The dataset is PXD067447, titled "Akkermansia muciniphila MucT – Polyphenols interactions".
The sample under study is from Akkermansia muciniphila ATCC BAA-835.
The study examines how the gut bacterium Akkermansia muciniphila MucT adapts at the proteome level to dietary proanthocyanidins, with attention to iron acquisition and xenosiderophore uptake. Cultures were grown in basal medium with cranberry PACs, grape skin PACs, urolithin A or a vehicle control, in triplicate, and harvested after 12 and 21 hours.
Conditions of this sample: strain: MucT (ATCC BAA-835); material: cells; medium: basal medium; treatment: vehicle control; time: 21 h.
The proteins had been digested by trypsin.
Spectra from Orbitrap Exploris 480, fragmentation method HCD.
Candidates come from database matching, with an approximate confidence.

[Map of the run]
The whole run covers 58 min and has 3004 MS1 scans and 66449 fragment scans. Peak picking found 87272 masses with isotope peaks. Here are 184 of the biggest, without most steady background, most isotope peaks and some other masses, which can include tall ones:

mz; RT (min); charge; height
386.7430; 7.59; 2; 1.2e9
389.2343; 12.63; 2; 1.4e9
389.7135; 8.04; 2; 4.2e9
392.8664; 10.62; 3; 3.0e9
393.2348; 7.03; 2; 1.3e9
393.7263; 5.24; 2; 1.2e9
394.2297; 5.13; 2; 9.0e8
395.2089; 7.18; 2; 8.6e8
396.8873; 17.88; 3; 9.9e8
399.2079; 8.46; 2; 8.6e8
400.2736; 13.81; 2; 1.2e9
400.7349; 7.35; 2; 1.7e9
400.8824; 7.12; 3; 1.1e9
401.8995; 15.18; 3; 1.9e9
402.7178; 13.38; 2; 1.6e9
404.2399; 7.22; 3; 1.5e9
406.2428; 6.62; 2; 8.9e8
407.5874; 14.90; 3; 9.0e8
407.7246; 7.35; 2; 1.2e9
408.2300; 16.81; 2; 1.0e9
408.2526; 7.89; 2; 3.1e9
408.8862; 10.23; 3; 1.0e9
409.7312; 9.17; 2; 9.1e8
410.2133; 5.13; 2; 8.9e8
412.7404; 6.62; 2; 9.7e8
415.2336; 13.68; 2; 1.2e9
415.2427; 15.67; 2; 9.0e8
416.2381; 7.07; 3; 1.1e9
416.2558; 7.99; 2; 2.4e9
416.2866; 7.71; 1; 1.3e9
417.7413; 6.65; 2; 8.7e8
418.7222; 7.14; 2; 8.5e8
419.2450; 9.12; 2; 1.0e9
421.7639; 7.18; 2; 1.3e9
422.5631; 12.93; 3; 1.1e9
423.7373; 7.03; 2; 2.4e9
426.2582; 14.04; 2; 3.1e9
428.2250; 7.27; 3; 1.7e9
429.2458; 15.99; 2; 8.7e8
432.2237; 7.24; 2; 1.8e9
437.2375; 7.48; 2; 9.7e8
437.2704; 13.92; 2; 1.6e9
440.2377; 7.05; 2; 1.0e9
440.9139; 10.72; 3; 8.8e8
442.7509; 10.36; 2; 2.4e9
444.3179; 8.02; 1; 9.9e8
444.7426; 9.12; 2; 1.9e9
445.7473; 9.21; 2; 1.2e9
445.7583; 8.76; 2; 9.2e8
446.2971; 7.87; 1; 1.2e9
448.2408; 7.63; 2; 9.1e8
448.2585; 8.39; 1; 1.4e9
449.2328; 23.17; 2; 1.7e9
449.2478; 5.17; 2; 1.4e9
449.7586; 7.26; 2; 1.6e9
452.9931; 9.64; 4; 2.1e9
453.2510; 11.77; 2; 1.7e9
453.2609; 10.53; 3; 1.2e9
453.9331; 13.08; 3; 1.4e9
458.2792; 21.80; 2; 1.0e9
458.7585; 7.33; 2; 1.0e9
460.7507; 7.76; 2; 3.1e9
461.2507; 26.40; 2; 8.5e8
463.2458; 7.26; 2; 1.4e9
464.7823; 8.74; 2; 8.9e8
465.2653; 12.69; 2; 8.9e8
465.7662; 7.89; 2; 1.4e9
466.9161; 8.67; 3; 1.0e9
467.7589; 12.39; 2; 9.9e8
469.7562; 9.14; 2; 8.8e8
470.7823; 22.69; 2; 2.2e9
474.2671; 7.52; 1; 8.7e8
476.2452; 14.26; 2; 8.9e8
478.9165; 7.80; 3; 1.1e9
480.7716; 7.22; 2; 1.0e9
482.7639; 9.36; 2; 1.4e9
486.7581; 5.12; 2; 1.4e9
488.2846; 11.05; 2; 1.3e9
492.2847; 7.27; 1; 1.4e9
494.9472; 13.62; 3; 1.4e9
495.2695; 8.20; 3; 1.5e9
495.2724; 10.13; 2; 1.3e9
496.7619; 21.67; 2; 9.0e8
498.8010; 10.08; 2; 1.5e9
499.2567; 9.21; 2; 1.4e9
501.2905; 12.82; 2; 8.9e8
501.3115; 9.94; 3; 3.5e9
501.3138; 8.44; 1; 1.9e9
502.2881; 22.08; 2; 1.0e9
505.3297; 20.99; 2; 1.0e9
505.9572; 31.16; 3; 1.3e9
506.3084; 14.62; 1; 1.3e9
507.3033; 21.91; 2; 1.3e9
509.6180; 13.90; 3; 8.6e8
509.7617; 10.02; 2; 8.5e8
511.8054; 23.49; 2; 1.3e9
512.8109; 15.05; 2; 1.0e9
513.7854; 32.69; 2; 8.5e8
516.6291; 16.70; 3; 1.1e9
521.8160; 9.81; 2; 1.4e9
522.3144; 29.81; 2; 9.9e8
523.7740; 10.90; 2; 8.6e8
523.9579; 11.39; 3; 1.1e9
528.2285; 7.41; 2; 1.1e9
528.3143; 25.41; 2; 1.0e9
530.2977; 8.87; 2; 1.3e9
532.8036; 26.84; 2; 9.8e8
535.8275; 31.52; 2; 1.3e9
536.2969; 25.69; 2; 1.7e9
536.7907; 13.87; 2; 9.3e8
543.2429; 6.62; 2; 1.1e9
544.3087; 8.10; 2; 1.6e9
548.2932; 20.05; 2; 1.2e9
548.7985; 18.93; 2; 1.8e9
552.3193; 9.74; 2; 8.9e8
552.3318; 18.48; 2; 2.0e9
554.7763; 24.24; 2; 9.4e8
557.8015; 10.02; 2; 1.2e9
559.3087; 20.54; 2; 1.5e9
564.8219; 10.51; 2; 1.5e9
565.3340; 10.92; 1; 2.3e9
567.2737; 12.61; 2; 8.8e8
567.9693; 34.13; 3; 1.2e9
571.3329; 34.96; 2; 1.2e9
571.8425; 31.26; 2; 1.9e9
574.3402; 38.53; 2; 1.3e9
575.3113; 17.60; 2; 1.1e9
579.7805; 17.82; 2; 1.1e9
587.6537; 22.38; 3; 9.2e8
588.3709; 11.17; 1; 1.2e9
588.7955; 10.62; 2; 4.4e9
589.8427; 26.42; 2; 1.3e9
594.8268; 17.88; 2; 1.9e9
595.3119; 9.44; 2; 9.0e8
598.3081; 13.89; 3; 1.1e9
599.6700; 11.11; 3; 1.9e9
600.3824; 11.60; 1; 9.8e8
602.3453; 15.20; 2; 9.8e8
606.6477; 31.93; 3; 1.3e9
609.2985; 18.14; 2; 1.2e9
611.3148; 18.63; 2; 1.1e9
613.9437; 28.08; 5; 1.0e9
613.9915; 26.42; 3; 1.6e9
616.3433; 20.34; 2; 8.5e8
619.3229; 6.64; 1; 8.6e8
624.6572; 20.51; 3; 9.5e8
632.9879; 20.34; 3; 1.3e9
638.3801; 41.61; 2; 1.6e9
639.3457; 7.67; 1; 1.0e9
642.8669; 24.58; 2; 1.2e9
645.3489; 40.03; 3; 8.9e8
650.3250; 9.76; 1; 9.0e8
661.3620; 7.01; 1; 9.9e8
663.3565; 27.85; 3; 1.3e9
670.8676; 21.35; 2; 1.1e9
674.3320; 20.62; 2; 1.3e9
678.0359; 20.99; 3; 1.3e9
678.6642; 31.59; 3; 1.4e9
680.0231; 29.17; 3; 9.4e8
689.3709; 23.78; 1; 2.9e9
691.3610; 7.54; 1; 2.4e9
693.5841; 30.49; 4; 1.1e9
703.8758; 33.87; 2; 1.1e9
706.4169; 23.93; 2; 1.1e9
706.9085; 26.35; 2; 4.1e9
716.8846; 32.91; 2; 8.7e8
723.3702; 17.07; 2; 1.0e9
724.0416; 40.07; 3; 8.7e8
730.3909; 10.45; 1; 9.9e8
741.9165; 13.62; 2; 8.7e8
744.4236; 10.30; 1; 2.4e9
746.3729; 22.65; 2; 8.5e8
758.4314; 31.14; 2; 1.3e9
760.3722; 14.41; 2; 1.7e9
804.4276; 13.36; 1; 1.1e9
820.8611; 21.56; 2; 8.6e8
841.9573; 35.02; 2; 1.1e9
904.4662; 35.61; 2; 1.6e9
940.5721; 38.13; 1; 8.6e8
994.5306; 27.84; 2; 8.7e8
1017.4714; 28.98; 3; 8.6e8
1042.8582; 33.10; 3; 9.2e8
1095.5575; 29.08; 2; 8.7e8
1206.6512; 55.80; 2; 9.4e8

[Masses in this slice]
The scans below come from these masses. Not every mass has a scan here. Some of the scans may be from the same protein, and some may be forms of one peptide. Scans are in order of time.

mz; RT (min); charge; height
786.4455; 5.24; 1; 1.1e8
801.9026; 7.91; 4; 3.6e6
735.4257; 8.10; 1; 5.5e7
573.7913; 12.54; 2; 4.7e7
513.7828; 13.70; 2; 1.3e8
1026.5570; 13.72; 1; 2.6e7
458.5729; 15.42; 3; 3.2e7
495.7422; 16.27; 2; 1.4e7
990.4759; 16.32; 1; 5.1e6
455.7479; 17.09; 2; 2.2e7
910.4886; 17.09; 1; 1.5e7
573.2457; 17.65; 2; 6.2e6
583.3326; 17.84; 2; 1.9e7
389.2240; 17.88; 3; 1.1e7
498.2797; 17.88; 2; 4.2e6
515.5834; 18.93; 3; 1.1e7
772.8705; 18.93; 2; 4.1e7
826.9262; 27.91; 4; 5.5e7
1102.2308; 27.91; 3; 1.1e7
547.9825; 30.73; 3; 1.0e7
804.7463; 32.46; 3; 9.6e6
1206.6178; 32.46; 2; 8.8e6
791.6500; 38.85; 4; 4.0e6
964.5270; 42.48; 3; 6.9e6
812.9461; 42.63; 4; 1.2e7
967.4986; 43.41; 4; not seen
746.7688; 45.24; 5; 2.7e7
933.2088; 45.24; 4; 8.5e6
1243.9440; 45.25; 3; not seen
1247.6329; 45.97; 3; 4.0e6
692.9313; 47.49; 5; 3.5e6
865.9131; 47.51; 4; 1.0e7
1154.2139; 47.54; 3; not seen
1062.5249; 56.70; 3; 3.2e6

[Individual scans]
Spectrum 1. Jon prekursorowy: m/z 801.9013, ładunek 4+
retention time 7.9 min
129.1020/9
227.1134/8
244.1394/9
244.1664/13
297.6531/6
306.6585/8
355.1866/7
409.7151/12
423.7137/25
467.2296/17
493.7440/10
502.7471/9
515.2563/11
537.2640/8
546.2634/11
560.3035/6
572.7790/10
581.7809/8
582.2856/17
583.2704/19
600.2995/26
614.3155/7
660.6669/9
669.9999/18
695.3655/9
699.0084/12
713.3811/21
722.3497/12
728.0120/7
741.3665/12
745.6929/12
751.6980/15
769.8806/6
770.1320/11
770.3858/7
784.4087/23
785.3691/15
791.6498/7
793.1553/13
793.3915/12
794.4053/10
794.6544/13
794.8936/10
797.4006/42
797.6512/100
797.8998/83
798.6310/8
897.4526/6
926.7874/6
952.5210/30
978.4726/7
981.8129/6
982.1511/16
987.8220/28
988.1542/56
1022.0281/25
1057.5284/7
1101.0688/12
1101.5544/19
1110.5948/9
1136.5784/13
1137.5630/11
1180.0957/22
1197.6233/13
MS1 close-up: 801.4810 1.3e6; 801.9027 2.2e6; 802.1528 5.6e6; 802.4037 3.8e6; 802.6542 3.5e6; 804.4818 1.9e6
Fragment matches: -
Proposed peptides: no peptide assigned

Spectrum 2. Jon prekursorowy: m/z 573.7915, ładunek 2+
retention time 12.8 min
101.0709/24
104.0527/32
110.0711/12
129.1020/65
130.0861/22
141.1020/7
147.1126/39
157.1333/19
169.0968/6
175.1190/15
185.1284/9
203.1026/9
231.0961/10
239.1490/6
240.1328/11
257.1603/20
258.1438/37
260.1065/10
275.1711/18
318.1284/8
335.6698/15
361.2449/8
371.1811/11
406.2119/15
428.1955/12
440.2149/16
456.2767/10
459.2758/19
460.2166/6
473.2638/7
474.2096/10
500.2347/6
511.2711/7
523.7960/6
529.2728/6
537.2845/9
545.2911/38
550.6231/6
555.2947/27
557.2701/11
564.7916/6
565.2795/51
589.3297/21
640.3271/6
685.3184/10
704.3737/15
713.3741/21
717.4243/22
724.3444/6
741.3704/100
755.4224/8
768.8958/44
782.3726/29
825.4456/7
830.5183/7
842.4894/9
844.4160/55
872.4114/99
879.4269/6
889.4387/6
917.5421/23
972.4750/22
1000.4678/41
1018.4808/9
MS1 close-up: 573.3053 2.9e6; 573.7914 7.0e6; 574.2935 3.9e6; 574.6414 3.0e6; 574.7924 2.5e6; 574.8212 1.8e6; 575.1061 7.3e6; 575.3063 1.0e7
Fragment matches: {"y1 +K": 147.1126, "y2 +Q": 275.1711, "y3 +M": 406.2119, "b4": 474.2096, "b6++ +VP": 335.6698, "b7 +A": 741.3704, "b8 +M": 872.4114, "b9 +Q": 1000.4678, "y1-H2O": 129.1020, "y1-NH3": 130.0861, "y2-H2O": 257.1603, "y2-NH3": 258.1438, "y5-NH3": 557.2701, "b7-NH3": 724.3444, "b8-NH3++": 428.1955, "a7": 713.3741, "a8": 844.4160, "a9": 972.4750, "prec-H2O++": 564.7916, "prec-NH3++": 565.2795, "int PA-CO": 141.1020, "int PA": 169.0968, "int MQ": 260.1065, "Q immonium": 101.0709, "M immonium": 104.0527}
Proposed peptides:
  RGEMVPAMQK (0.99)
Probable second peptide in the scan: ALEKRPFPPGQHGMR (3+, m/z 574.31): y1 175.1190, b2 185.1284, y6 685.3184, y7 782.3726, b7 842.4894, y8 879.4269

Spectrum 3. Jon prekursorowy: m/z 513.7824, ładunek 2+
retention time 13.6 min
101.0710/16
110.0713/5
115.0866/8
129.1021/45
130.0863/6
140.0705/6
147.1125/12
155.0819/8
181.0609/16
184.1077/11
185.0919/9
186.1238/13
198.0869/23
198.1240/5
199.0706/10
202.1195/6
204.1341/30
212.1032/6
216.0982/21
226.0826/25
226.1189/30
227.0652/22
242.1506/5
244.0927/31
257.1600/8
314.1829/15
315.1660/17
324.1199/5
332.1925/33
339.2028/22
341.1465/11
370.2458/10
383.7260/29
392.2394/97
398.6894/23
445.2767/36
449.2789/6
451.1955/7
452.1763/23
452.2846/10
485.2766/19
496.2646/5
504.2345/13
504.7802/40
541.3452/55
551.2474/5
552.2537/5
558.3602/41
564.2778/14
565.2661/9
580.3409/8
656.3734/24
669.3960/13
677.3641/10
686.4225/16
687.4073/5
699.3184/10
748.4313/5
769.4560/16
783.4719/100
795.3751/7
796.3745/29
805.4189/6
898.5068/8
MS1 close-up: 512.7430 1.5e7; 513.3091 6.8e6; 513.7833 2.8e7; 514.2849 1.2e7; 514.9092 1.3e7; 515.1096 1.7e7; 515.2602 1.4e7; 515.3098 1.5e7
Fragment matches: {"y1 +K": 147.1125, "y2 +G": 204.1341, "y3 +Q": 332.1925, "y4 +I": 445.2767, "y5 +L": 558.3602, "y6 +Q": 686.4225, "y7 +P": 783.4719, "y7++": 392.2394, "y8 +D": 898.5068, "b2 +QD": 244.0927, "b3 +P": 341.1465, "y1-H2O": 129.1021, "y1-NH3": 130.0863, "y2-H2O": 186.1238, "y3-H2O": 314.1829, "y3-NH3": 315.1660, "y6-NH3": 669.3960, "y7-NH3++": 383.7260, "b2-H2O": 226.0826, "b2-NH3": 227.0652, "b3-NH3": 324.1199, "b4-H2O": 451.1955, "b4-NH3": 452.1763, "b5-H2O": 564.2778, "b5-NH3": 565.2661, "b6-H2O": 677.3641, "b7-H2O": 805.4189, "a1": 101.0710, "a2": 216.0982, "prec-H2O++": 504.7802, "int PQ-CO": 198.1240, "int PQ": 226.1189, "int QL": 242.1506, "int PQL": 339.2028, "int PQLI": 452.2846, "int PQLIQ": 580.3409}
Proposed peptides:
  QDPQLIQGK (0.99)
Probable second peptide in the scan: AGKIDPVIGR (2+, m/z 513.31): b3 257.1600, b4 370.2458, y5 541.3452, y6 656.3734, y7 769.4560

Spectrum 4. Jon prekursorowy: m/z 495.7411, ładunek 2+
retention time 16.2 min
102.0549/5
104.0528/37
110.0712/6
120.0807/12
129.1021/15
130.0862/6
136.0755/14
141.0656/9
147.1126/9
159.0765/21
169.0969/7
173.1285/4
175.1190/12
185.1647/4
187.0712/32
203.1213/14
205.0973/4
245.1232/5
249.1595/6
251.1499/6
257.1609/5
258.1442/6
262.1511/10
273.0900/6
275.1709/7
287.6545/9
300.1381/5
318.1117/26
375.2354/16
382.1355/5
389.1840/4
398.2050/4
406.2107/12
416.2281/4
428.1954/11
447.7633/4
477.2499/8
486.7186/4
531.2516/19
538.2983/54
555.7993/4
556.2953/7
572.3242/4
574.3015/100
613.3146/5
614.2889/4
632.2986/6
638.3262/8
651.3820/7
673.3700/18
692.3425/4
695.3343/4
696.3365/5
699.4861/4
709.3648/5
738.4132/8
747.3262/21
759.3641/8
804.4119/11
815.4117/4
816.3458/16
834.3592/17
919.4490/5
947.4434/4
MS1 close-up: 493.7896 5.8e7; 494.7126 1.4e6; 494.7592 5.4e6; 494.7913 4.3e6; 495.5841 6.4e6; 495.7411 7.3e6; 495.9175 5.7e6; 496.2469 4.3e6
Relative to scan 2, this peptide measures about 156.10 Da lighter. Shared peaks include scan 2's y1, y2 and y3. Shifted by that mass: that scan's b4 to 318.1117 (b3 here).
Fragment matches: {"y1 +K": 147.1126, "y2 +Q": 275.1709, "y3 +M": 406.2107, "y4 +A": 477.2499, "y5 +P": 574.3015, "y5++": 287.6545, "y6 +V": 673.3700, "y7 +M": 804.4119, "b2 +GE": 187.0712, "b3 +M": 318.1117, "y1-H2O": 129.1021, "y1-NH3": 130.0862, "y2-H2O": 257.1609, "y2-NH3": 258.1442, "y3-NH3": 389.1840, "a2": 159.0765, "int PA": 169.0969, "int PAM": 300.1381, "int PAMQ": 428.1954, "E immonium": 102.0549, "M immonium": 104.0528}
Proposed peptides:
  GEMVPAMQK (0.99)
Probable second peptide in the scan: RTGTDTDSIYISR (3+, m/z 495.58): y1 175.1190, y2 262.1511, y3 375.2354, b4 416.2281, b5 531.2516, y4 538.2983, b6 632.2986, y5 651.3820, y6 738.4132, b7 747.3262, b8 834.3592, b9 947.4434

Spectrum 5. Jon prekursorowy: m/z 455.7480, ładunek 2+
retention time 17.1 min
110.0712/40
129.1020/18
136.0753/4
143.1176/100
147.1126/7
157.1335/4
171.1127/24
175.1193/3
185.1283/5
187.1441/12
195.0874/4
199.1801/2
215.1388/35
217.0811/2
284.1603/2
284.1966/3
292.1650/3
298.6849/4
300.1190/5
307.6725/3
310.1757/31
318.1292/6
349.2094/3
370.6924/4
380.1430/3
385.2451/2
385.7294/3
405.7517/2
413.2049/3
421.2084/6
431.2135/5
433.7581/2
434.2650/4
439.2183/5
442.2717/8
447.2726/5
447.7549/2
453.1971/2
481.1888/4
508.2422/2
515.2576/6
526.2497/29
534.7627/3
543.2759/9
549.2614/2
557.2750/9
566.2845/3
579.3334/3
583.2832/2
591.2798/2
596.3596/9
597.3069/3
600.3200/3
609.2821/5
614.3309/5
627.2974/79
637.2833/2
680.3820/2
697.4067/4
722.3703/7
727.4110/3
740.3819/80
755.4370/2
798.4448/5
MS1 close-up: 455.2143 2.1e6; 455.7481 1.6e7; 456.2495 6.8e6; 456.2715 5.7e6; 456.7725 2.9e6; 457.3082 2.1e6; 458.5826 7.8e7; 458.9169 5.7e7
Fragment matches: {"y1 +K": 147.1126, "y2 +Y": 310.1757, "y3 +E": 439.2183, "y4 +S": 526.2497, "y5 +T": 627.2974, "y6 +I": 740.3819, "y6++": 370.6924, "b2 +GI": 171.1127, "b3 +I": 284.1966, "b4 +T": 385.2451, "y1-H2O": 129.1020, "y2-H2O": 292.1650, "y3-H2O": 421.2084, "y4-H2O": 508.2422, "y5-H2O": 609.2821, "y6-H2O": 722.3703, "a2": 143.1176, "int IT-CO": 187.1441, "int IT": 215.1388, "int SE": 217.0811, "int TSE-H2O": 300.1190, "int TSE": 318.1292, "int SEY": 380.1430, "int ITSE": 431.2135, "int TSEY": 481.1888, "Y immonium": 136.0753}
Proposed peptides:
  GIITSEYK (0.99)

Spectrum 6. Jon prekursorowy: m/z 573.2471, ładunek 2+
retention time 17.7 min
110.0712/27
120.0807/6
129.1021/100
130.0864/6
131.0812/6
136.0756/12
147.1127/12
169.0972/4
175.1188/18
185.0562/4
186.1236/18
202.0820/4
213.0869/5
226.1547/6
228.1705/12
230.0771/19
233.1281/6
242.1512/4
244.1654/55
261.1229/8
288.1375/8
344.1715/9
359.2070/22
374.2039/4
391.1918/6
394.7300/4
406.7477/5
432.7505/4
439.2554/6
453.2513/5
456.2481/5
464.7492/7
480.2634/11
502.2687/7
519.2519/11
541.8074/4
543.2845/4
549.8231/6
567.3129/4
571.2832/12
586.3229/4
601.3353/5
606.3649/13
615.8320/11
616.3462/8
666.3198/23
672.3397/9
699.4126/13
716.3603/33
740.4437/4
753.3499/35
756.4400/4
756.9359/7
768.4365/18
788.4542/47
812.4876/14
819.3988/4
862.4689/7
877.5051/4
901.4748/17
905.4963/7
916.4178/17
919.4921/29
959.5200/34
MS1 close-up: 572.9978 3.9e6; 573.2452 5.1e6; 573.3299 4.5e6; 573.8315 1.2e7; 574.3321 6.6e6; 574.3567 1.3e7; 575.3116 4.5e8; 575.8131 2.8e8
Fragment matches: {"y1 +R": 175.1188, "y3 +TD": 391.1918, "y4 +Q": 519.2519, "y5 +F": 666.3198, "y6 +S": 753.3499, "y7 +Y": 916.4178, "b2 +DN": 230.0771, "a2": 202.0820, "F immonium": 120.0807, "Y immonium": 136.0756}
Proposed peptides:
  DNYSFQTDR (0.99)

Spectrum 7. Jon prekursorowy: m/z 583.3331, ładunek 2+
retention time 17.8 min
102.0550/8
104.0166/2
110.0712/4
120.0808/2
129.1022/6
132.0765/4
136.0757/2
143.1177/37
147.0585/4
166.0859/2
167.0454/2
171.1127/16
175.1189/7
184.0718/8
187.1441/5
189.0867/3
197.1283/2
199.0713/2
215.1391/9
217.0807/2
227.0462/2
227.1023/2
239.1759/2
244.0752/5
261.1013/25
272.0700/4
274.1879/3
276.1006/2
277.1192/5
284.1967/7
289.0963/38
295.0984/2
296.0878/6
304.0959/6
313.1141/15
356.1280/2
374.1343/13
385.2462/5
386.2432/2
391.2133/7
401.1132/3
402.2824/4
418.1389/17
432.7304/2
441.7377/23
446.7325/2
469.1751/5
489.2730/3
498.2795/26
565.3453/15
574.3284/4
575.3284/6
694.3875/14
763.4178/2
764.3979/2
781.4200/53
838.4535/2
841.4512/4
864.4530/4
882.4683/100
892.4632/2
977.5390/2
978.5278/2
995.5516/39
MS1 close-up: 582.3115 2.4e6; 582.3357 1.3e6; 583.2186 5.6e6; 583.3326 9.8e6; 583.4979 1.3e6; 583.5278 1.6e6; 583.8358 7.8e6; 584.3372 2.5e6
Compared with scan 5, this peptide measures about 255.17 Da heavier. Shared peaks include scan 5's b2, b3 and b4. Moved by the same mass: scan 5's y1 to 402.2824 (y3 here), y2 to 565.3453 (y4 here), y3 to 694.3875 (y5 here), y4 to 781.4200 (y6 here), y5 to 882.4683 (y7 here).
Fragment matches: {"y1 +R": 175.1189, "y2 +V": 274.1879, "y3 +K": 402.2824, "y4 +Y": 565.3453, "y5 +E": 694.3875, "y6 +S": 781.4200, "y6++": 391.2133, "y7 +T": 882.4683, "y7++": 441.7377, "y8 +I": 995.5516, "y8++": 498.2795, "b2 +GI": 171.1127, "b3 +I": 284.1967, "b4 +T": 385.2462, "y6-NH3": 764.3979, "y7-H2O": 864.4530, "y7-H2O++": 432.7304, "y8-H2O": 977.5390, "y8-NH3": 978.5278, "y8-H2O++": 489.2730, "a2": 143.1177, "prec-H2O++": 574.3284, "int IT-CO": 187.1441, "int TS": 189.0867, "int IT-H2O": 197.1283, "int SE-H2O": 199.0713, "int IT": 215.1391, "int SE": 217.0807, "E immonium": 102.0550, "Y immonium": 136.0757}
Proposed peptides:
  GIITSEYKVR (0.99)

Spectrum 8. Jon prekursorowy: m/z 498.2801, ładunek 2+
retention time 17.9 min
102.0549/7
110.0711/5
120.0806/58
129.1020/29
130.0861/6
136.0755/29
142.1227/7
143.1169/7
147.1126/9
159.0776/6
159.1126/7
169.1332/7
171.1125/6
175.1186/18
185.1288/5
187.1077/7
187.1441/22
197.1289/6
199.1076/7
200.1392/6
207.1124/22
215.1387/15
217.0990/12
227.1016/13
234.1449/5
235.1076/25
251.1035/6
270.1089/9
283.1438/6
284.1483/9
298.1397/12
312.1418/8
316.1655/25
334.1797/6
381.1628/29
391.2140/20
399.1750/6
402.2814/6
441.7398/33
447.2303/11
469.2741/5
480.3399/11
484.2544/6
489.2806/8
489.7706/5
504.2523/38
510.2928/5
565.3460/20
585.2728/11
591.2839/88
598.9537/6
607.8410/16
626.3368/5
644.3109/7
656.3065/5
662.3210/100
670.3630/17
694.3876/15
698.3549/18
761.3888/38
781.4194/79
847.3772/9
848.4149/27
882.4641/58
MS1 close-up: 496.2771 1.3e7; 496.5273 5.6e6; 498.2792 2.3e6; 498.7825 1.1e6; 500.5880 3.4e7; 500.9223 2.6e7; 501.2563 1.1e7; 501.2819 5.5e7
Against scan 7, the neutral mass is about 170.11 Da lighter. Shared peaks include that scan's y1, y3, y4, y5, y6, y6++, y7 and y7++. Moved by the same mass: scan 7's b4 to 215.1387 (b2 here).
Fragment matches: {"y1 +R": 175.1186, "y3 +KV": 402.2814, "y4 +Y": 565.3460, "y5 +E": 694.3876, "y6 +S": 781.4194, "y6++": 391.2140, "y7 +T": 882.4641, "y7++": 441.7398, "b2 +IT": 215.1387, "b2-H2O": 197.1289, "a2": 187.1441, "prec-NH3++": 489.7706, "E immonium": 102.0549, "Y immonium": 136.0755}
Proposed peptides:
  ITSEYKVR (0.99)

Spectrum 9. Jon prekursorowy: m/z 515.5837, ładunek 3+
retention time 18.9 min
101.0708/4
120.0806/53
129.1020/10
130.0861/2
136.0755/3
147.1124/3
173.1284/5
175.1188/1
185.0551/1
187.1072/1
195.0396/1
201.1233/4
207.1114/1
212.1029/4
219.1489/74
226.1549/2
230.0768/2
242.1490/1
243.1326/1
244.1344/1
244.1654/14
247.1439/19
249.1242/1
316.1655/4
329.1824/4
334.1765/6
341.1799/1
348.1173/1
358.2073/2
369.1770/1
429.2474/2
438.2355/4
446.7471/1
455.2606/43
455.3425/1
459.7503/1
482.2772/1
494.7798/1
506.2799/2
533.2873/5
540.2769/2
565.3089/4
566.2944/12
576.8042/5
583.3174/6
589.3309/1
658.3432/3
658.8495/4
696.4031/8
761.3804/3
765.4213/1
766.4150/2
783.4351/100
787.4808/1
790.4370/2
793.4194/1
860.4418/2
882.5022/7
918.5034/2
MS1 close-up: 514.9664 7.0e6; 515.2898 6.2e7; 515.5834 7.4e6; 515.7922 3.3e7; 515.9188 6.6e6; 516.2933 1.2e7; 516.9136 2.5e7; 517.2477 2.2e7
Compared with scan 6, the neutral mass is about 399.25 Da heavier. The peaks in common include that scan's b2. Shifted by that mass: that scan's y3 to 790.4370 (y7 here), y4 to 918.5034 (y8 here).
Fragment matches: {"y1 +K": 147.1124, "y7": 790.4370, "y8 +Q": 918.5034, "y8++": 459.7503, "y9++ +F": 533.2873, "y10++ +S": 576.8042, "y11++ +Y": 658.3432, "b2 +DN": 230.0768, "y1-H2O": 129.1020, "y1-NH3": 130.0861, "y4-NH3++": 201.1233, "Q immonium": 101.0708, "F immonium": 120.0806, "Y immonium": 136.0755, "y11++ 13C": 658.8495}
Proposed peptides:
  DNYSFQTDRGTLK (0.99)
Probable second peptide in the scan: FVSLQPNPK (2+, m/z 515.29): y2 244.1654, b2 247.1439, b3 334.1765, y3 358.2073, y4 455.2606, y5 583.3174, y6 696.4031, y7 783.4351, y8 882.5022

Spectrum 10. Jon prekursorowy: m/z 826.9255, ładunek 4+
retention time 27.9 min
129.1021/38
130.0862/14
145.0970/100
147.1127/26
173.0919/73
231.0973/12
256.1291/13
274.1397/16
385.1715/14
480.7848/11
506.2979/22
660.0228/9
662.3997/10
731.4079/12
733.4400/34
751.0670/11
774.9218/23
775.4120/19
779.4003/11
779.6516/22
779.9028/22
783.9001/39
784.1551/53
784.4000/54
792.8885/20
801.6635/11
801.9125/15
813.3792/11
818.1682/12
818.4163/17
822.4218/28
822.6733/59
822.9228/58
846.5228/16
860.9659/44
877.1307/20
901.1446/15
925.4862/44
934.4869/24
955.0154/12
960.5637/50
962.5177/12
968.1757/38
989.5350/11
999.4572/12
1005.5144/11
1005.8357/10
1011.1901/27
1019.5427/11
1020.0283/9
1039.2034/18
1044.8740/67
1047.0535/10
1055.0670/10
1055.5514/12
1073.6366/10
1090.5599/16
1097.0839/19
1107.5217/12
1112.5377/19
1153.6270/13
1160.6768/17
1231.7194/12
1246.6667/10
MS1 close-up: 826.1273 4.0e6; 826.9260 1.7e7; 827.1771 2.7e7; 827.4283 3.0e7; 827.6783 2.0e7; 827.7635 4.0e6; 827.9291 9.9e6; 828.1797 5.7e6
Fragment matches: {"y1 +K": 147.1127, "y4 +PYV": 506.2979, "y5 +R": 662.3997, "y6 +A": 733.4400, "y7 +I": 846.5228, "y8 +N": 960.5637, "y8++": 480.7848, "y9 +I": 1073.6366, "y10 +S": 1160.6768, "y11 +A": 1231.7194, "y13++ +TE": 731.4079, "y14++ +S": 774.9218, "y16++ +AT": 860.9659, "y17++ +E": 925.4862, "y18++ +K": 989.5350, "y18+++": 660.0228, "y20++ +TN": 1097.0839, "y21++ +I": 1153.6270, "y22++ +W": 1246.6667, "y23+++ +H": 877.1307, "y25+++ +TA": 934.4869, "y26+++ +T": 968.1757, "y27+++ +E": 1011.1901, "y28+++ +T": 1044.8740, "y28++++": 783.9001, "y29++++ +A": 801.6635, "b2 +TA": 173.0919, "b3 +T": 274.1397, "b8": 813.3792, "b9 +W": 999.4572, "b10 +I": 1112.5377, "b14++": 792.8885, "y1-H2O": 129.1021, "y1-NH3": 130.0862, "b3-H2O": 256.1291, "b4-H2O": 385.1715, "b21-H2O++": 1107.5217, "a2": 145.0970, "prec-H2O++++": 822.4218, "prec-NH3++++": 822.6733, "int TE": 231.0973, "y28++++ 13C": 784.1551, "y28++++ 13C2": 784.4000, "y29++++ 13C": 801.9125, "prec-NH3++++ 13C": 822.9228}
Proposed peptides:
  TATETTAHWITNKEATSTEASINIARPYVK (0.99)

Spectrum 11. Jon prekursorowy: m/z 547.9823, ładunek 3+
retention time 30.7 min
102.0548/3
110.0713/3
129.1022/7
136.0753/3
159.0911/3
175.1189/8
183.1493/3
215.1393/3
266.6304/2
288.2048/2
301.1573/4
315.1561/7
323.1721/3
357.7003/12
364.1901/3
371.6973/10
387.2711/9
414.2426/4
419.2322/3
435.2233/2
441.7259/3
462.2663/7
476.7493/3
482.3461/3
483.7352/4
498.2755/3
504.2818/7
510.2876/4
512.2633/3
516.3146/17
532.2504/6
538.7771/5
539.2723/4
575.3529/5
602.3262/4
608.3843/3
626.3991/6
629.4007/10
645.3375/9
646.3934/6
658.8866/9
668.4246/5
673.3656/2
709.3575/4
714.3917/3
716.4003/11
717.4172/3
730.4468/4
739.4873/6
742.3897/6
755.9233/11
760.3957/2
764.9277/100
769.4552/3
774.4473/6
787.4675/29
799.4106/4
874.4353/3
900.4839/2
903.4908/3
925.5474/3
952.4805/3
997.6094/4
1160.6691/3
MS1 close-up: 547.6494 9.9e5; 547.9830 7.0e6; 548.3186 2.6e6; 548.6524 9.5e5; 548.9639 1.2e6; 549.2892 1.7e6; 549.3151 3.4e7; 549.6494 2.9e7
Fragment matches: {"y1 +R": 175.1189, "y2 +I": 288.2048, "y3 +V": 387.2711, "y4 +E": 516.3146, "y5 +L": 629.4007, "y6 +T": 730.4468, "y7 +G": 787.4675, "y9 +PI": 997.6094, "y10 +Y": 1160.6691, "y11++ +R": 658.8866, "y12++ +D": 716.4003, "y13++ +P": 764.9277, "y13+++": 510.2876, "b5": 645.3375, "b5++": 323.1721, "b6 +P": 742.3897, "b6++": 371.6973, "y7-H2O": 769.4552, "y13-H2O++": 755.9233, "b7-H2O++": 419.2322, "b9-H2O++": 498.2755, "a2": 183.1493, "a6": 714.3917, "int TL": 215.1393, "int PDRY": 532.2504, "E immonium": 102.0548, "Y immonium": 136.0753}
Proposed peptides:
  IPDRYPIGTLEVIR (0.99)
Probable second peptide in the scan: RVLLGSLEGAAITSVR (3+, m/z 547.99): y4 462.2663, b4 482.3461, y5 575.3529, b6 626.3991, y6 646.3934, b7 739.4873, y8 774.4473, y9 903.4908, b9 925.5474

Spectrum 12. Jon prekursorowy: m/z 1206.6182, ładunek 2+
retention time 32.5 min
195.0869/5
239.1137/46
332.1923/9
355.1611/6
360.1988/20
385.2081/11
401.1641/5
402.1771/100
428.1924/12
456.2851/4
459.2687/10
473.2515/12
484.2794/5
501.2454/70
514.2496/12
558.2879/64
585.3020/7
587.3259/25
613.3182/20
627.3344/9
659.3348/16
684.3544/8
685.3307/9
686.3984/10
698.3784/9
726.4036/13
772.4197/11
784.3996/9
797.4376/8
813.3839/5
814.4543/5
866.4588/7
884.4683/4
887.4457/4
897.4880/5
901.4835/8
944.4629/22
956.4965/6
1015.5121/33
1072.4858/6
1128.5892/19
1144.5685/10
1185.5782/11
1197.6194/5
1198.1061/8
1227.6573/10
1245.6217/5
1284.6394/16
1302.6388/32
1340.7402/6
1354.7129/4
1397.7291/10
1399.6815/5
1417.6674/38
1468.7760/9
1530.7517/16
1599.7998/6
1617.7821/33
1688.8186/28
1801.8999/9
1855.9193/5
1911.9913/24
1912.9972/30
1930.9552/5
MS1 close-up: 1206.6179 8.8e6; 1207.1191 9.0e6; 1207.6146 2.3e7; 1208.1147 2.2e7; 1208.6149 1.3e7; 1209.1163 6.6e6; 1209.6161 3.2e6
Fragment matches: {"y3 +QGK": 332.1923, "y5 +PE": 558.2879, "y6 +T": 659.3348, "y7 +I": 772.4197, "y8 +D": 887.4457, "y9 +G": 944.4629, "y10 +A": 1015.5121, "y11 +I": 1128.5892, "y12 +V": 1227.6573, "y13 +L": 1340.7402, "y18": 1911.9913, "y18++": 956.4965, "b2 +TH": 239.1137, "b3 +Y": 402.1771, "b4 +V": 501.2454, "b6 +PS": 685.3307, "b7 +Q": 813.3839, "b9 +MQ": 1072.4858, "b10 +L": 1185.5782, "b11 +V": 1284.6394, "b12 +I": 1397.7291, "a4": 473.2515, "prec-H2O++": 1197.6194, "prec-NH3++": 1198.1061, "int PEQ": 355.1611, "y18 13C": 1912.9972}
Proposed peptides:
  THYVPSQMQLVIAGDITPEQGK (0.99)
Probable second peptide in the scan: VLGDVEIASLDGTENSQVGAVGGAR (2+, m/z 1207.61): y4 360.1988, b4 385.2081, y5 459.2687, b5 484.2794, y7 587.3259, b6 613.3182, y8 686.3984, b7 726.4036, b8 797.4376, y9 814.4543, b9 884.4683, y10 901.4835, y12 1144.5685, y13 1245.6217, y14 1302.6388, y15 1417.6674, y16 1530.7517, y17 1617.7821, y18 1688.8186, y19 1801.8999, y20 1930.9552

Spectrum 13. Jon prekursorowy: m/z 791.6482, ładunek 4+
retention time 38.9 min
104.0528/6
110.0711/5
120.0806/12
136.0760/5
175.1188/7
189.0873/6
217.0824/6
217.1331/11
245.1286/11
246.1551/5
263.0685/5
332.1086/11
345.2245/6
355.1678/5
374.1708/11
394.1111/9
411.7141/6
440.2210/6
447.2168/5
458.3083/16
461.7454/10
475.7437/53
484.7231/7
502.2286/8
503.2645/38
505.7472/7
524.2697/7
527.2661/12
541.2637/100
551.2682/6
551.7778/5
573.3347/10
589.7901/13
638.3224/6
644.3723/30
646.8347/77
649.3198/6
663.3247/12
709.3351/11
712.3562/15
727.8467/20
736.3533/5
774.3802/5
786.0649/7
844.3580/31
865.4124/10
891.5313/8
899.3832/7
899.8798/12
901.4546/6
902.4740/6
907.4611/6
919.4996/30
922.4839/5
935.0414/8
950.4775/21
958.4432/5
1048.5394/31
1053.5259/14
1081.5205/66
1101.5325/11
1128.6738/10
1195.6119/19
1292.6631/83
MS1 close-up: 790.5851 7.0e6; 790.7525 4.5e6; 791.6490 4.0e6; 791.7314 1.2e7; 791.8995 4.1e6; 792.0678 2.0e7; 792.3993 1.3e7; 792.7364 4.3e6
Fragment matches: -
Proposed peptides: unidentified

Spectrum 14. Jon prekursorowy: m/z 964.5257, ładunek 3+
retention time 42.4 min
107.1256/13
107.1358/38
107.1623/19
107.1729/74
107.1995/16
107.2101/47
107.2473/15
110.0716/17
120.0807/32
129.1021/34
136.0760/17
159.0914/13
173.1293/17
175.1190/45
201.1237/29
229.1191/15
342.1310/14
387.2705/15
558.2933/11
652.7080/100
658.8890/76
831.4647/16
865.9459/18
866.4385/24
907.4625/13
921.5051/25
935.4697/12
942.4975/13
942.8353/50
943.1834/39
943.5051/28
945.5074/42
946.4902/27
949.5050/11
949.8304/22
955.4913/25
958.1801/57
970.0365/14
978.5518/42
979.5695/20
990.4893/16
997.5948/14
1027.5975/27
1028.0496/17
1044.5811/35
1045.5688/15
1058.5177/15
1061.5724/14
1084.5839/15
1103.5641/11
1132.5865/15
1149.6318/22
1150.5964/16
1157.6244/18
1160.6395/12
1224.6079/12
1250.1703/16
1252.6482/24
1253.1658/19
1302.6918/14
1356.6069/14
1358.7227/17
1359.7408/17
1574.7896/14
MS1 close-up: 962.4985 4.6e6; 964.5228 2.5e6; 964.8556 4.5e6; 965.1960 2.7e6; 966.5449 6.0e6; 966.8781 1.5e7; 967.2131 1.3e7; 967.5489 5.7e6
Fragment matches: {"y1 +R": 175.1190, "y3 +VI": 387.2705, "y9": 997.5948, "y11++ +RY": 658.8890, "y17++": 978.5518, "b2 +EV": 229.1191, "b8": 935.4697, "b14": 1574.7896, "b15++ +R": 865.9459, "b22++": 1252.6482, "b24++ +VI": 1358.7227, "y17-NH3++": 970.0365, "y20-NH3++": 1149.6318, "b5-H2O": 558.2933, "a2": 201.1237, "a8": 907.4625, "prec-H2O+++": 958.1801, "F immonium": 120.0807, "Y immonium": 136.0760}
Proposed peptides:
  EVFSIMLDGTRIPDRYPIGTLEVIR via the M+1 peak (0.90)

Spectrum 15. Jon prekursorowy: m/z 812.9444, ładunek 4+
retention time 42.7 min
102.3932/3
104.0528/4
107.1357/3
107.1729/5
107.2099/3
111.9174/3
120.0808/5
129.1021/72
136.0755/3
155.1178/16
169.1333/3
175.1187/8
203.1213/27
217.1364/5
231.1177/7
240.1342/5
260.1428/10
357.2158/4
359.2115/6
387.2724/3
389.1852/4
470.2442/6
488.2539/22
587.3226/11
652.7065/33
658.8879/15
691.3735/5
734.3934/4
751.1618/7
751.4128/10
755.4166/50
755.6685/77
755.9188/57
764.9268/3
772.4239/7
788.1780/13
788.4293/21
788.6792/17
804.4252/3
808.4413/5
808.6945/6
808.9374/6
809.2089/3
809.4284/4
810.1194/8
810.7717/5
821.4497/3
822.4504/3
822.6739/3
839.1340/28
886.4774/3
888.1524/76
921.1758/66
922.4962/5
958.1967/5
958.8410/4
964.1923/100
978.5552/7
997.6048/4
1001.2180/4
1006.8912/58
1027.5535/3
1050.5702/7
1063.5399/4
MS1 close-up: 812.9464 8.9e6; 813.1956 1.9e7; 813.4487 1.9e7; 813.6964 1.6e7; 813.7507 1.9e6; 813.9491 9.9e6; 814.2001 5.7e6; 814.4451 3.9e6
Against scan 11, the neutral mass is about 1606.82 Da heavier. The peaks in common include scan 11's y1, y3, y9, y11++ and y13++.
Fragment matches: {"y1 +R": 175.1187, "y3 +VI": 387.2724, "y9": 997.6048, "y11++ +RY": 658.8879, "y13++ +PD": 764.9268, "y17++": 978.5552, "y17+++": 652.7065, "y20+++ +MLD": 772.4239, "y21+++ +I": 810.1194, "y22+++ +S": 839.1340, "y23+++ +F": 888.1524, "y24+++ +V": 921.1758, "y25+++ +E": 964.1923, "y26+++ +K": 1006.8912, "y26++++": 755.4166, "y27+++ +M": 1050.5702, "y27++++": 788.1780, "b2 +VM": 231.1177, "b3 +K": 359.2115, "b4 +E": 488.2539, "b5 +V": 587.3226, "b6 +F": 734.3934, "b14++": 804.4252, "y6-NH3++": 357.2158, "y13-H2O++": 755.9188, "y18-NH3++": 1027.5535, "b4-H2O": 470.2442, "a2": 203.1213, "prec-H2O++++": 808.4413, "prec-NH3++++": 808.6945, "int MK": 260.1428, "int MKE": 389.1852, "M immonium": 104.0528, "F immonium": 120.0808, "Y immonium": 136.0755, "y26++++ 13C": 755.6685, "y27++++ 13C": 788.4293, "y27++++ 13C2": 788.6792}
Proposed peptides:
  VMKEVFSIMLDGTRIPDRYPIGTLEVIR (0.99)

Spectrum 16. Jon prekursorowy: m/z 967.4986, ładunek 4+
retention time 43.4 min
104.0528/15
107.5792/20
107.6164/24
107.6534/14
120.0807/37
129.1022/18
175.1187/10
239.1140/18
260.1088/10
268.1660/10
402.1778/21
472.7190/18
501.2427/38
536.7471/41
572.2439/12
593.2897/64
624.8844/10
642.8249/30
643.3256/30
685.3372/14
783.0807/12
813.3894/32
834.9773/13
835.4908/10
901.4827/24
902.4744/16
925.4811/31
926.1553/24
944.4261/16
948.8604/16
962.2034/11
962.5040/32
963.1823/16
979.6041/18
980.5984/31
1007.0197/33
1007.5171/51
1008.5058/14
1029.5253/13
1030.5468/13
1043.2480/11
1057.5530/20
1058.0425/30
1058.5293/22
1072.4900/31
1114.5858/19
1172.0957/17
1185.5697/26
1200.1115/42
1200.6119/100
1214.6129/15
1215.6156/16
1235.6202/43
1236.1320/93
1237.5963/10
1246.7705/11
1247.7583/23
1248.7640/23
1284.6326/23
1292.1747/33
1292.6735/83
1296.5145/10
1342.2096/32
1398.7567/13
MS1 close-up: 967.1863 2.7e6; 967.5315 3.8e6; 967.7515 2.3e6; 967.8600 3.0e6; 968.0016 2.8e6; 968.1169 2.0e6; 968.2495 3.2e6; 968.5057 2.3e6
Relative to scan 12, the neutral mass is about 1454.74 Da heavier. Recurring here: that scan's b2, b3, b4, b6, b7, b9, b10 and b11.
Fragment matches: {"y17++": 1007.0197, "y18++ +T": 1057.5530, "y21++ +GDI": 1200.1115, "y22++ +A": 1235.6202, "y23++ +I": 1292.1747, "b2 +TH": 239.1140, "b3 +Y": 402.1778, "b4 +V": 501.2427, "b6 +PS": 685.3372, "b7 +Q": 813.3894, "b8 +M": 944.4261, "b8++": 472.7190, "b9 +Q": 1072.4900, "b9++": 536.7471, "b10 +L": 1185.5697, "b10++": 593.2897, "b11 +V": 1284.6326, "b11++": 642.8249, "y1-H2O": 129.1022, "M immonium": 104.0528, "F immonium": 120.0807, "b11++ 13C": 643.3256, "y17++ 13C": 1007.5171, "y21++ 13C": 1200.6119, "y22++ 13C": 1236.1320, "y23++ 13C": 1292.6735}
Proposed peptides:
  THYVPSQMQLVIAGDITPEQGKAWVEKYFGSMKK (0.90)

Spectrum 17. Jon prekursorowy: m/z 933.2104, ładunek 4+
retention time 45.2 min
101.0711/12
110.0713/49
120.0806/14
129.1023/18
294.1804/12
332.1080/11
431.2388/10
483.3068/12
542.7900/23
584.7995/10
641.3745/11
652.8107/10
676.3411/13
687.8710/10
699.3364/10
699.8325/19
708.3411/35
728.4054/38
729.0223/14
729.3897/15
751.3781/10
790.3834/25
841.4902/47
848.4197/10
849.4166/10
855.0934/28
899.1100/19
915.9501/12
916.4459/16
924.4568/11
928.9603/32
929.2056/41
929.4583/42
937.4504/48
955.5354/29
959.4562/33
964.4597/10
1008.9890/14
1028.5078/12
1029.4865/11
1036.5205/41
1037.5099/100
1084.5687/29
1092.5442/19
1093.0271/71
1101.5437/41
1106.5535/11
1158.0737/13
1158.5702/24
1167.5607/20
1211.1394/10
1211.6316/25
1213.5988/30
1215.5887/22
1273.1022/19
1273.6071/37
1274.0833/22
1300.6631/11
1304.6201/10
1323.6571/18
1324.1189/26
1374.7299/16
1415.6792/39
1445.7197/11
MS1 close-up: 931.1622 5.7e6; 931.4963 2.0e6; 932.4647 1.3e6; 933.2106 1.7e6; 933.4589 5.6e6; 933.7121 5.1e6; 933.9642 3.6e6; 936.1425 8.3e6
Fragment matches: {"y2 +FK": 294.1804, "y3 +H": 431.2388, "y6 +GST": 676.3411, "y7 +N": 790.3834, "y8 +F": 937.4504, "y9 +V": 1036.5205, "y10 +M": 1167.5607, "y11 +H": 1304.6201, "y11++": 652.8107, "y15++": 915.9501, "y16++ +S": 959.4562, "y17++ +V": 1008.9890, "y18++ +G": 1037.5099, "y19++ +Q": 1101.5437, "y20++ +I": 1158.0737, "y21++ +D": 1215.5887, "y22++ +D": 1273.1022, "b4": 483.3068, "b6 +TG": 641.3745, "b7 +S": 728.4054, "b8 +L": 841.4902, "b9 +N": 955.5354, "b10 +E": 1084.5687, "b10++": 542.7900, "b12 +TD": 1300.6631, "b13 +D": 1415.6792, "b13++": 708.3411, "b20++": 1092.5442, "b22++ +LE": 1213.5988, "b23+++ +H": 855.0934, "y1-H2O": 129.1023, "y18-H2O++": 1028.5078, "y19-NH3++": 1093.0271, "b11-NH3++": 584.7995, "b13-H2O++": 699.3364, "b13-NH3++": 699.8325, "b16-H2O++": 848.4197, "b23-NH3++": 1273.6071, "prec-NH3++++": 928.9603, "int TDD": 332.1080, "Q immonium": 101.0711, "H immonium": 110.0713, "F immonium": 120.0806, "y15++ 13C": 916.4459, "prec-NH3++++ 13C": 929.2056, "prec-NH3++++ 13C2": 929.4583, "y20++ 13C": 1158.5702}
Proposed peptides:
  LRVNTGSLNETDDIQGVSHFLEHMVFNGSTHFK (0.99)

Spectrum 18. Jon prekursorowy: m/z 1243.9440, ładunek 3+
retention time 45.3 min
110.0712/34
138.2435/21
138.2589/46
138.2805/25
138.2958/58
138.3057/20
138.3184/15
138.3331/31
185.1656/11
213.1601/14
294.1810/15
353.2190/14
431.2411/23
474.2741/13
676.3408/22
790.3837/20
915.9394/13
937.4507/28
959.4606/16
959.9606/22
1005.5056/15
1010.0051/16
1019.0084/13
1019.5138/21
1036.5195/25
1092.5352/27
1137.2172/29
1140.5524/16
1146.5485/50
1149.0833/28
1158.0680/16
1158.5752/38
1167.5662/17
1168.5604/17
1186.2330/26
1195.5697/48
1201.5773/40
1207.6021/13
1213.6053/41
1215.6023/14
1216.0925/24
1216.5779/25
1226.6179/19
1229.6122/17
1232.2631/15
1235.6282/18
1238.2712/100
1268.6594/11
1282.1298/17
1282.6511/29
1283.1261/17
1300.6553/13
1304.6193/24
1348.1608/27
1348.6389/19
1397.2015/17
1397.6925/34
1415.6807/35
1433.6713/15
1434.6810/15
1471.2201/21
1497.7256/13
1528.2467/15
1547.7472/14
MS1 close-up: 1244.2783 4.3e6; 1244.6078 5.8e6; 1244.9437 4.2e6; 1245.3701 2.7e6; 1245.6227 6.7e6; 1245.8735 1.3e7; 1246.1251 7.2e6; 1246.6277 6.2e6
The same neutral mass as scan 17, in a different charge state and at about the same time. The peaks in common include scan 17's y8, y9, y10, y11, y15++, y16++, y20++ and y21++.
Fragment matches: {"y2 +FK": 294.1810, "y3 +H": 431.2411, "y6 +GST": 676.3408, "y7 +N": 790.3837, "y8 +F": 937.4507, "y9 +V": 1036.5195, "y10 +M": 1167.5662, "y11 +H": 1304.6193, "y12 +E": 1433.6713, "y15++ +HFL": 915.9394, "y16++ +S": 959.4606, "y20++": 1158.0680, "y21++ +D": 1215.6023, "b12": 1300.6553, "b13 +D": 1415.6807, "b19++": 1019.0084, "b20++ +F": 1092.5352, "b21++ +L": 1149.0833, "b22++ +E": 1213.6053, "b23++ +H": 1282.1298, "b25++ +MV": 1397.2015, "y9-NH3": 1019.5138, "b12-H2O": 1282.6511, "b13-H2O": 1397.6925, "b19-H2O++": 1010.0051, "b21-NH3++": 1140.5524, "b28-NH3++": 1547.7472, "prec-NH3+++": 1238.2712, "H immonium": 110.0712, "y16++ 13C": 959.9606, "y20++ 13C": 1158.5752, "y10 13C": 1168.5604, "y12 13C": 1434.6810}
Proposed peptides:
  LRVNTGSLNETDDIQGVSHFLEHMVFNGSTHFK (0.90)

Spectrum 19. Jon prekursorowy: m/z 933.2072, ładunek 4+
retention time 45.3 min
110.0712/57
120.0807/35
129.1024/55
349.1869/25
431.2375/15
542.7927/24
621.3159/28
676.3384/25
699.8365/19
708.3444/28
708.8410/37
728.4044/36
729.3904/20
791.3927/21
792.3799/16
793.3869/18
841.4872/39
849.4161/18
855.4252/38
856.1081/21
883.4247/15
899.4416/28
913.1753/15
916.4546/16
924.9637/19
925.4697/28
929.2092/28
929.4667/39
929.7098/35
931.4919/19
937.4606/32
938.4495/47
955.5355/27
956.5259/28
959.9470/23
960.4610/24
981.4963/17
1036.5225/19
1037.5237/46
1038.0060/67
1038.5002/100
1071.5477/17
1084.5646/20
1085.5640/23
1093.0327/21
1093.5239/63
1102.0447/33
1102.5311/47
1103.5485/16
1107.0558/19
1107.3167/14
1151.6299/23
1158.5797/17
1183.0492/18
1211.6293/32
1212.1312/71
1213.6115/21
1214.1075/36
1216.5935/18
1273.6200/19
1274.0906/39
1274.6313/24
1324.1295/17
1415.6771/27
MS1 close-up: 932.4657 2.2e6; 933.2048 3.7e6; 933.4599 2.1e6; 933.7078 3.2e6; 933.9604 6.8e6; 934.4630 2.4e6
The same neutral mass as scan 18, in a different charge state and at about the same time. The peaks in common include scan 18's b13, b22++, y3, y6, y8 and y9.
Fragment matches: {"y3 +HFK": 431.2375, "y6 +GST": 676.3384, "y8 +FN": 937.4606, "y9 +V": 1036.5225, "b7": 728.4044, "b8 +L": 841.4872, "b9 +N": 955.5355, "b10 +E": 1084.5646, "b10++": 542.7927, "b13 +TDD": 1415.6771, "b13++": 708.3444, "b22++": 1213.6115, "y1-H2O": 129.1024, "y19-NH3++": 1093.0327, "b13-NH3++": 699.8365, "b23-NH3++": 1273.6200, "H immonium": 110.0712, "F immonium": 120.0807, "b13++ 13C": 708.8410, "b10 13C": 1085.5640, "b22++ 13C": 1214.1075}
Proposed peptides:
  LRVNTGSLNETDDIQGVSHFLEHMVFNGSTHFK (0.90)

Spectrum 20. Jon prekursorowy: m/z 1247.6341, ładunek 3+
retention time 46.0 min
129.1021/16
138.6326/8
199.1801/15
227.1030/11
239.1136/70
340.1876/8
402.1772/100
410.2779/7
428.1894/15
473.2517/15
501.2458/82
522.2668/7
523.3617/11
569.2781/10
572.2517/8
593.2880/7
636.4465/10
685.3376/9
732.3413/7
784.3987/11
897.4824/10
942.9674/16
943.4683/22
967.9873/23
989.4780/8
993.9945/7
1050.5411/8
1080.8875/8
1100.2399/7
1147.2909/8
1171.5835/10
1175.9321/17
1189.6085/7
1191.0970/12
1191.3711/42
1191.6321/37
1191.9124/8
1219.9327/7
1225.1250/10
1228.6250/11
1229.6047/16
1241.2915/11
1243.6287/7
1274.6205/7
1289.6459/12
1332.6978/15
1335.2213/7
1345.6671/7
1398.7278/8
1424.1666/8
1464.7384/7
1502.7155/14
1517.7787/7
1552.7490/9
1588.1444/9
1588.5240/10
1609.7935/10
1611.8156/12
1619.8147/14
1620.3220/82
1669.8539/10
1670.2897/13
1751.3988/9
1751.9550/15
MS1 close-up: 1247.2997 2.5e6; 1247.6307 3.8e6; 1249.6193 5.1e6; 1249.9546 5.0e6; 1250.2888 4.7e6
Fragment matches: {"y5": 569.2781, "y6 +Y": 732.3413, "y8 +EK": 989.4780, "y10 +WV": 1274.6205, "y11 +A": 1345.6671, "y16++": 942.9674, "y21++": 1171.5835, "y29++": 1619.8147, "b2 +TH": 239.1136, "b3 +Y": 402.1772, "b4 +V": 501.2458, "b6 +PS": 685.3376, "b10++": 593.2880, "y1-H2O": 129.1021, "b18-NH3++": 967.9873, "a4": 473.2517, "prec-NH3+++": 1241.2915, "int PSQMQ": 572.2517, "y16++ 13C": 943.4683, "y29++ 13C": 1620.3220}
Proposed peptides:
  THYVPSQMQLVIAGDITPEQGKAWVEKYFGSMK via the M+2 peak (0.80)
  THYVPSQMQLVIAGDITPEQ(deam)GKAWVEKYFGSMK via the M+1 peak (0.05)

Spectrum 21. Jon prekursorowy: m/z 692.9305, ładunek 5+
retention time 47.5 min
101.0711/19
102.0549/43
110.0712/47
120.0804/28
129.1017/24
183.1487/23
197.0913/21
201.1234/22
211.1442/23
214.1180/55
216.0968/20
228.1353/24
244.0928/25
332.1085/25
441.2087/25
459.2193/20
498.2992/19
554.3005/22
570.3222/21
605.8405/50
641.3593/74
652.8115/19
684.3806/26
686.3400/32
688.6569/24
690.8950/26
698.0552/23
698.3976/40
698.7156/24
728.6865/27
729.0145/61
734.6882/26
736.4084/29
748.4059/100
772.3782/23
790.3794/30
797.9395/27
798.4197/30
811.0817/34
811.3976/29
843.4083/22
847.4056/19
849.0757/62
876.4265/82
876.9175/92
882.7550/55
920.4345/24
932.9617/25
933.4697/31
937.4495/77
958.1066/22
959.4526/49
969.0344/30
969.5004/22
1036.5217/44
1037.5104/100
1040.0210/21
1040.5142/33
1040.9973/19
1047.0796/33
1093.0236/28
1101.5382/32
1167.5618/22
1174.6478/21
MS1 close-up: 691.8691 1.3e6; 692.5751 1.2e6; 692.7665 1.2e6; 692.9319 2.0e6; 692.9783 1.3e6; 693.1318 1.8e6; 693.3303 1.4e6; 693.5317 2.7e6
Against scan 19, the neutral mass is about 269.18 Da lighter. Shared peaks include that scan's y8 and y9. Moved by the same mass: scan 19's b7 to 459.2193 (b5 here), b9 to 686.3400 (b7 here).
Fragment matches: {"y7": 790.3794, "y8 +F": 937.4495, "y9 +V": 1036.5217, "y10 +M": 1167.5618, "y11++ +H": 652.8115, "y14++ +FLE": 847.4056, "y16++ +SH": 959.4526, "y18++ +GV": 1037.5104, "y19++ +Q": 1101.5382, "y19+++": 734.6882, "y20+++ +I": 772.3782, "y22+++ +DD": 849.0757, "y23+++ +T": 882.7550, "b2 +VN": 214.1180, "b5 +TGS": 459.2193, "b7 +LN": 686.3400, "y1-H2O": 129.1017, "y8-NH3": 920.4345, "y19-NH3++": 1093.0236, "b2-NH3": 197.0913, "b5-H2O": 441.2087, "b6-H2O": 554.3005, "int TDD": 332.1085, "Q immonium": 101.0711, "E immonium": 102.0549, "H immonium": 110.0712, "F immonium": 120.0804}
Proposed peptides:
  VNTGSLNETDDIQGVSHFLEHMVFNGSTHFK (0.99)

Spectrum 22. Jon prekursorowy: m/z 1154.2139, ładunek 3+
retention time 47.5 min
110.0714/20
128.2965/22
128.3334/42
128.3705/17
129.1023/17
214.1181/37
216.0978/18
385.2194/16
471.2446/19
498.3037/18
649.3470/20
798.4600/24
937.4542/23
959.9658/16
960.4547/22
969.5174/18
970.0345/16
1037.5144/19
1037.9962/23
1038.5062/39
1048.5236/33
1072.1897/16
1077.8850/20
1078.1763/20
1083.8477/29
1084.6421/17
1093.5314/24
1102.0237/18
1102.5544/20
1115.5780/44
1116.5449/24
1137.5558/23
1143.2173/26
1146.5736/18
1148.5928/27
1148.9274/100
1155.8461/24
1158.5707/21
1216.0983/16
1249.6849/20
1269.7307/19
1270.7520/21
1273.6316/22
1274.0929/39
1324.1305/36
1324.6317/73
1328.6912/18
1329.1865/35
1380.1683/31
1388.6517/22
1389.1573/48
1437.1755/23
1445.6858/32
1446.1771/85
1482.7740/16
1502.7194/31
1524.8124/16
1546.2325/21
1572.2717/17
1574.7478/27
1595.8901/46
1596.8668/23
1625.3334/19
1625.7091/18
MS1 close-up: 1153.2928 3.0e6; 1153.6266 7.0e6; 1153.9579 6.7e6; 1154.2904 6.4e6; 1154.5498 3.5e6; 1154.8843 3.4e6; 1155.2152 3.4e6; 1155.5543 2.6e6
Same neutral mass as scan 21, in a different charge state and at about the same time. Recurring here: scan 21's b2, y8 and y18++.
Fragment matches: {"y8": 937.4542, "y18++": 1037.5144, "b2 +VN": 214.1181, "y1-H2O": 129.1023, "H immonium": 110.0714}
Proposed peptides:
  VNTGSLNETDDIQGVSHFLEHMVFNGSTHFK (0.60)

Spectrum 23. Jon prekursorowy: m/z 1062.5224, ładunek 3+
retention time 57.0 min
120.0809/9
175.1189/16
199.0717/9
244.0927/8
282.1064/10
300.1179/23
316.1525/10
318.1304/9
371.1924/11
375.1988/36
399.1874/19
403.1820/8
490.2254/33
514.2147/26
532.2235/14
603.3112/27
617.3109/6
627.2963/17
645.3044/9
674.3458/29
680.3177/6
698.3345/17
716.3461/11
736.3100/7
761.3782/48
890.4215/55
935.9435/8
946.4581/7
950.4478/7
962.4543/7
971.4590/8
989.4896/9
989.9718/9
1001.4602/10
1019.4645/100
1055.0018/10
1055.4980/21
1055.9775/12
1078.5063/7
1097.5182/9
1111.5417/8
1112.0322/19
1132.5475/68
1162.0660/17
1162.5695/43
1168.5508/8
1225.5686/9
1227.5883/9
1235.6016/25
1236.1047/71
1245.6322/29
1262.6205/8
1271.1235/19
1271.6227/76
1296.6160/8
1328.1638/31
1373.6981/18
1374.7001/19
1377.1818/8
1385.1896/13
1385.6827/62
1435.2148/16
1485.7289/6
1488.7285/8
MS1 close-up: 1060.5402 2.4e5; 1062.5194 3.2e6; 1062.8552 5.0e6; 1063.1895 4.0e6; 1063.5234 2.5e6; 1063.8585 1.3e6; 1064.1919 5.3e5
Fragment matches: {"y1 +R": 175.1189, "y3 +AE": 375.1988, "y4 +D": 490.2254, "y5 +I": 603.3112, "y6 +A": 674.3458, "y7 +S": 761.3782, "y8 +E": 890.4215, "y9 +E": 1019.4645, "y10 +L": 1132.5475, "y11 +L": 1245.6322, "y13 +GA": 1373.6981, "y14 +D": 1488.7285, "y19++": 1055.0018, "y20++ +I": 1111.5417, "y21++ +T": 1162.0660, "y22++ +F": 1235.6016, "y23++ +A": 1271.1235, "b3 +EST": 318.1304, "b5 +VD": 532.2235, "b6 +L": 645.3044, "b7 +A": 716.3461, "y9-H2O": 1001.4602, "b2-H2O": 199.0717, "b3-H2O": 300.1179, "b4-H2O": 399.1874, "b5-H2O": 514.2147, "b6-H2O": 627.2963, "b7-H2O": 698.3345, "b9-H2O": 946.4581, "a6": 617.3109, "int ADG": 244.0927, "int TVD": 316.1525, "int AIDA": 371.1924, "int STVD": 403.1820, "F immonium": 120.0809, "y19++ 13C": 1055.4980, "y21++ 13C": 1162.5695, "y22++ 13C": 1236.1047, "y13 13C": 1374.7001}
Proposed peptides:
  ESTVDLAFTIMRDFADGALLEESAIDAER (0.90)

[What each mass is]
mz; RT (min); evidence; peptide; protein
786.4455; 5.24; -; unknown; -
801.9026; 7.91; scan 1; unknown; -
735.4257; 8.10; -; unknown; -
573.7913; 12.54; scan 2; RGEMVPAMQK; Peptidase M16 domain protein (B2UPD6)
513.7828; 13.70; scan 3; QDPQLIQGK; Peptidase M16 domain protein (B2UPD6)
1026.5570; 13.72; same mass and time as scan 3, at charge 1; QDPQLIQGK; Peptidase M16 domain protein (B2UPD6)
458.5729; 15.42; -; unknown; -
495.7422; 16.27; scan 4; GEMVPAMQK; Peptidase M16 domain protein (B2UPD6)
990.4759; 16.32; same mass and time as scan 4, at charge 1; GEMVPAMQK; Peptidase M16 domain protein (B2UPD6)
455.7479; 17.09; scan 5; GIITSEYK; Peptidase M16 domain protein (B2UPD6)
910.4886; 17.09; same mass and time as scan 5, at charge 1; GIITSEYK; Peptidase M16 domain protein (B2UPD6)
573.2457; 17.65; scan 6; DNYSFQTDR; Peptidase M16 domain protein (B2UPD6)
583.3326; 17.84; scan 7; GIITSEYKVR; Peptidase M16 domain protein (B2UPD6)
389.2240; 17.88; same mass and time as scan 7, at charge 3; GIITSEYKVR; Peptidase M16 domain protein (B2UPD6)
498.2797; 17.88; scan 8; ITSEYKVR; Peptidase M16 domain protein (B2UPD6)
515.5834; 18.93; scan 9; DNYSFQTDRGTLK; Peptidase M16 domain protein (B2UPD6)
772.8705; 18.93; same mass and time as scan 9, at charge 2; DNYSFQTDRGTLK; Peptidase M16 domain protein (B2UPD6)
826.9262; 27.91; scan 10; TATETTAHWITNKEATSTEASINIARPYVK; Peptidase M16 domain protein (B2UPD6)
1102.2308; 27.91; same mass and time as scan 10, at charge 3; TATETTAHWITNKEATSTEASINIARPYVK; Peptidase M16 domain protein (B2UPD6)
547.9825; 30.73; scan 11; IPDRYPIGTLEVIR; Peptidase M16 domain protein (B2UPD6)
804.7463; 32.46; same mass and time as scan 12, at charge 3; THYVPSQMQLVIAGDITPEQGK; Peptidase M16 domain protein (B2UPD6)
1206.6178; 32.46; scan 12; THYVPSQMQLVIAGDITPEQGK; Peptidase M16 domain protein (B2UPD6)
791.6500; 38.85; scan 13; unknown; -
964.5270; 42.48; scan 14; EVFSIMLDGTRIPDRYPIGTLEVIR via the M+1 peak; Peptidase M16 domain protein (B2UPD6)
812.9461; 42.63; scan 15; VMKEVFSIMLDGTRIPDRYPIGTLEVIR; Peptidase M16 domain protein (B2UPD6)
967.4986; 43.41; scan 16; THYVPSQMQLVIAGDITPEQGKAWVEKYFGSMKK; Peptidase M16 domain protein (B2UPD6)
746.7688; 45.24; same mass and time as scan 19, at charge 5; LRVNTGSLNETDDIQGVSHFLEHMVFNGSTHFK; Peptidase M16 domain protein (B2UPD6)
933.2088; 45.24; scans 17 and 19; LRVNTGSLNETDDIQGVSHFLEHMVFNGSTHFK; Peptidase M16 domain protein (B2UPD6)
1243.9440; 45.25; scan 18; LRVNTGSLNETDDIQGVSHFLEHMVFNGSTHFK; Peptidase M16 domain protein (B2UPD6)
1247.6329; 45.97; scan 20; THYVPSQMQLVIAGDITPEQGKAWVEKYFGSMK via the M+2 peak (uncertain); Peptidase M16 domain protein (B2UPD6)
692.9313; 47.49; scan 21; VNTGSLNETDDIQGVSHFLEHMVFNGSTHFK; Peptidase M16 domain protein (B2UPD6)
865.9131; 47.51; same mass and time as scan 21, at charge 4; VNTGSLNETDDIQGVSHFLEHMVFNGSTHFK; Peptidase M16 domain protein (B2UPD6)
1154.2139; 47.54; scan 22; VNTGSLNETDDIQGVSHFLEHMVFNGSTHFK (uncertain); Peptidase M16 domain protein (B2UPD6), if the peptide is right
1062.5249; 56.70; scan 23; ESTVDLAFTIMRDFADGALLEESAIDAER; Peptidase M16 domain protein (B2UPD6)

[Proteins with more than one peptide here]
- Scans 2, 3, 4, 5, 6, 7, 8, 9, 10, 11, 12, 14, 15, 16, 17, 18, 19, 20, 21 and 23: 18 peptides of Peptidase M16 domain protein (Amuc_0576, B2UPD6). These scans cover residues 10-18, 41-83, 112-150, 157-184 and 197-273 of its 1442 residues. Scan 22 may belong here too.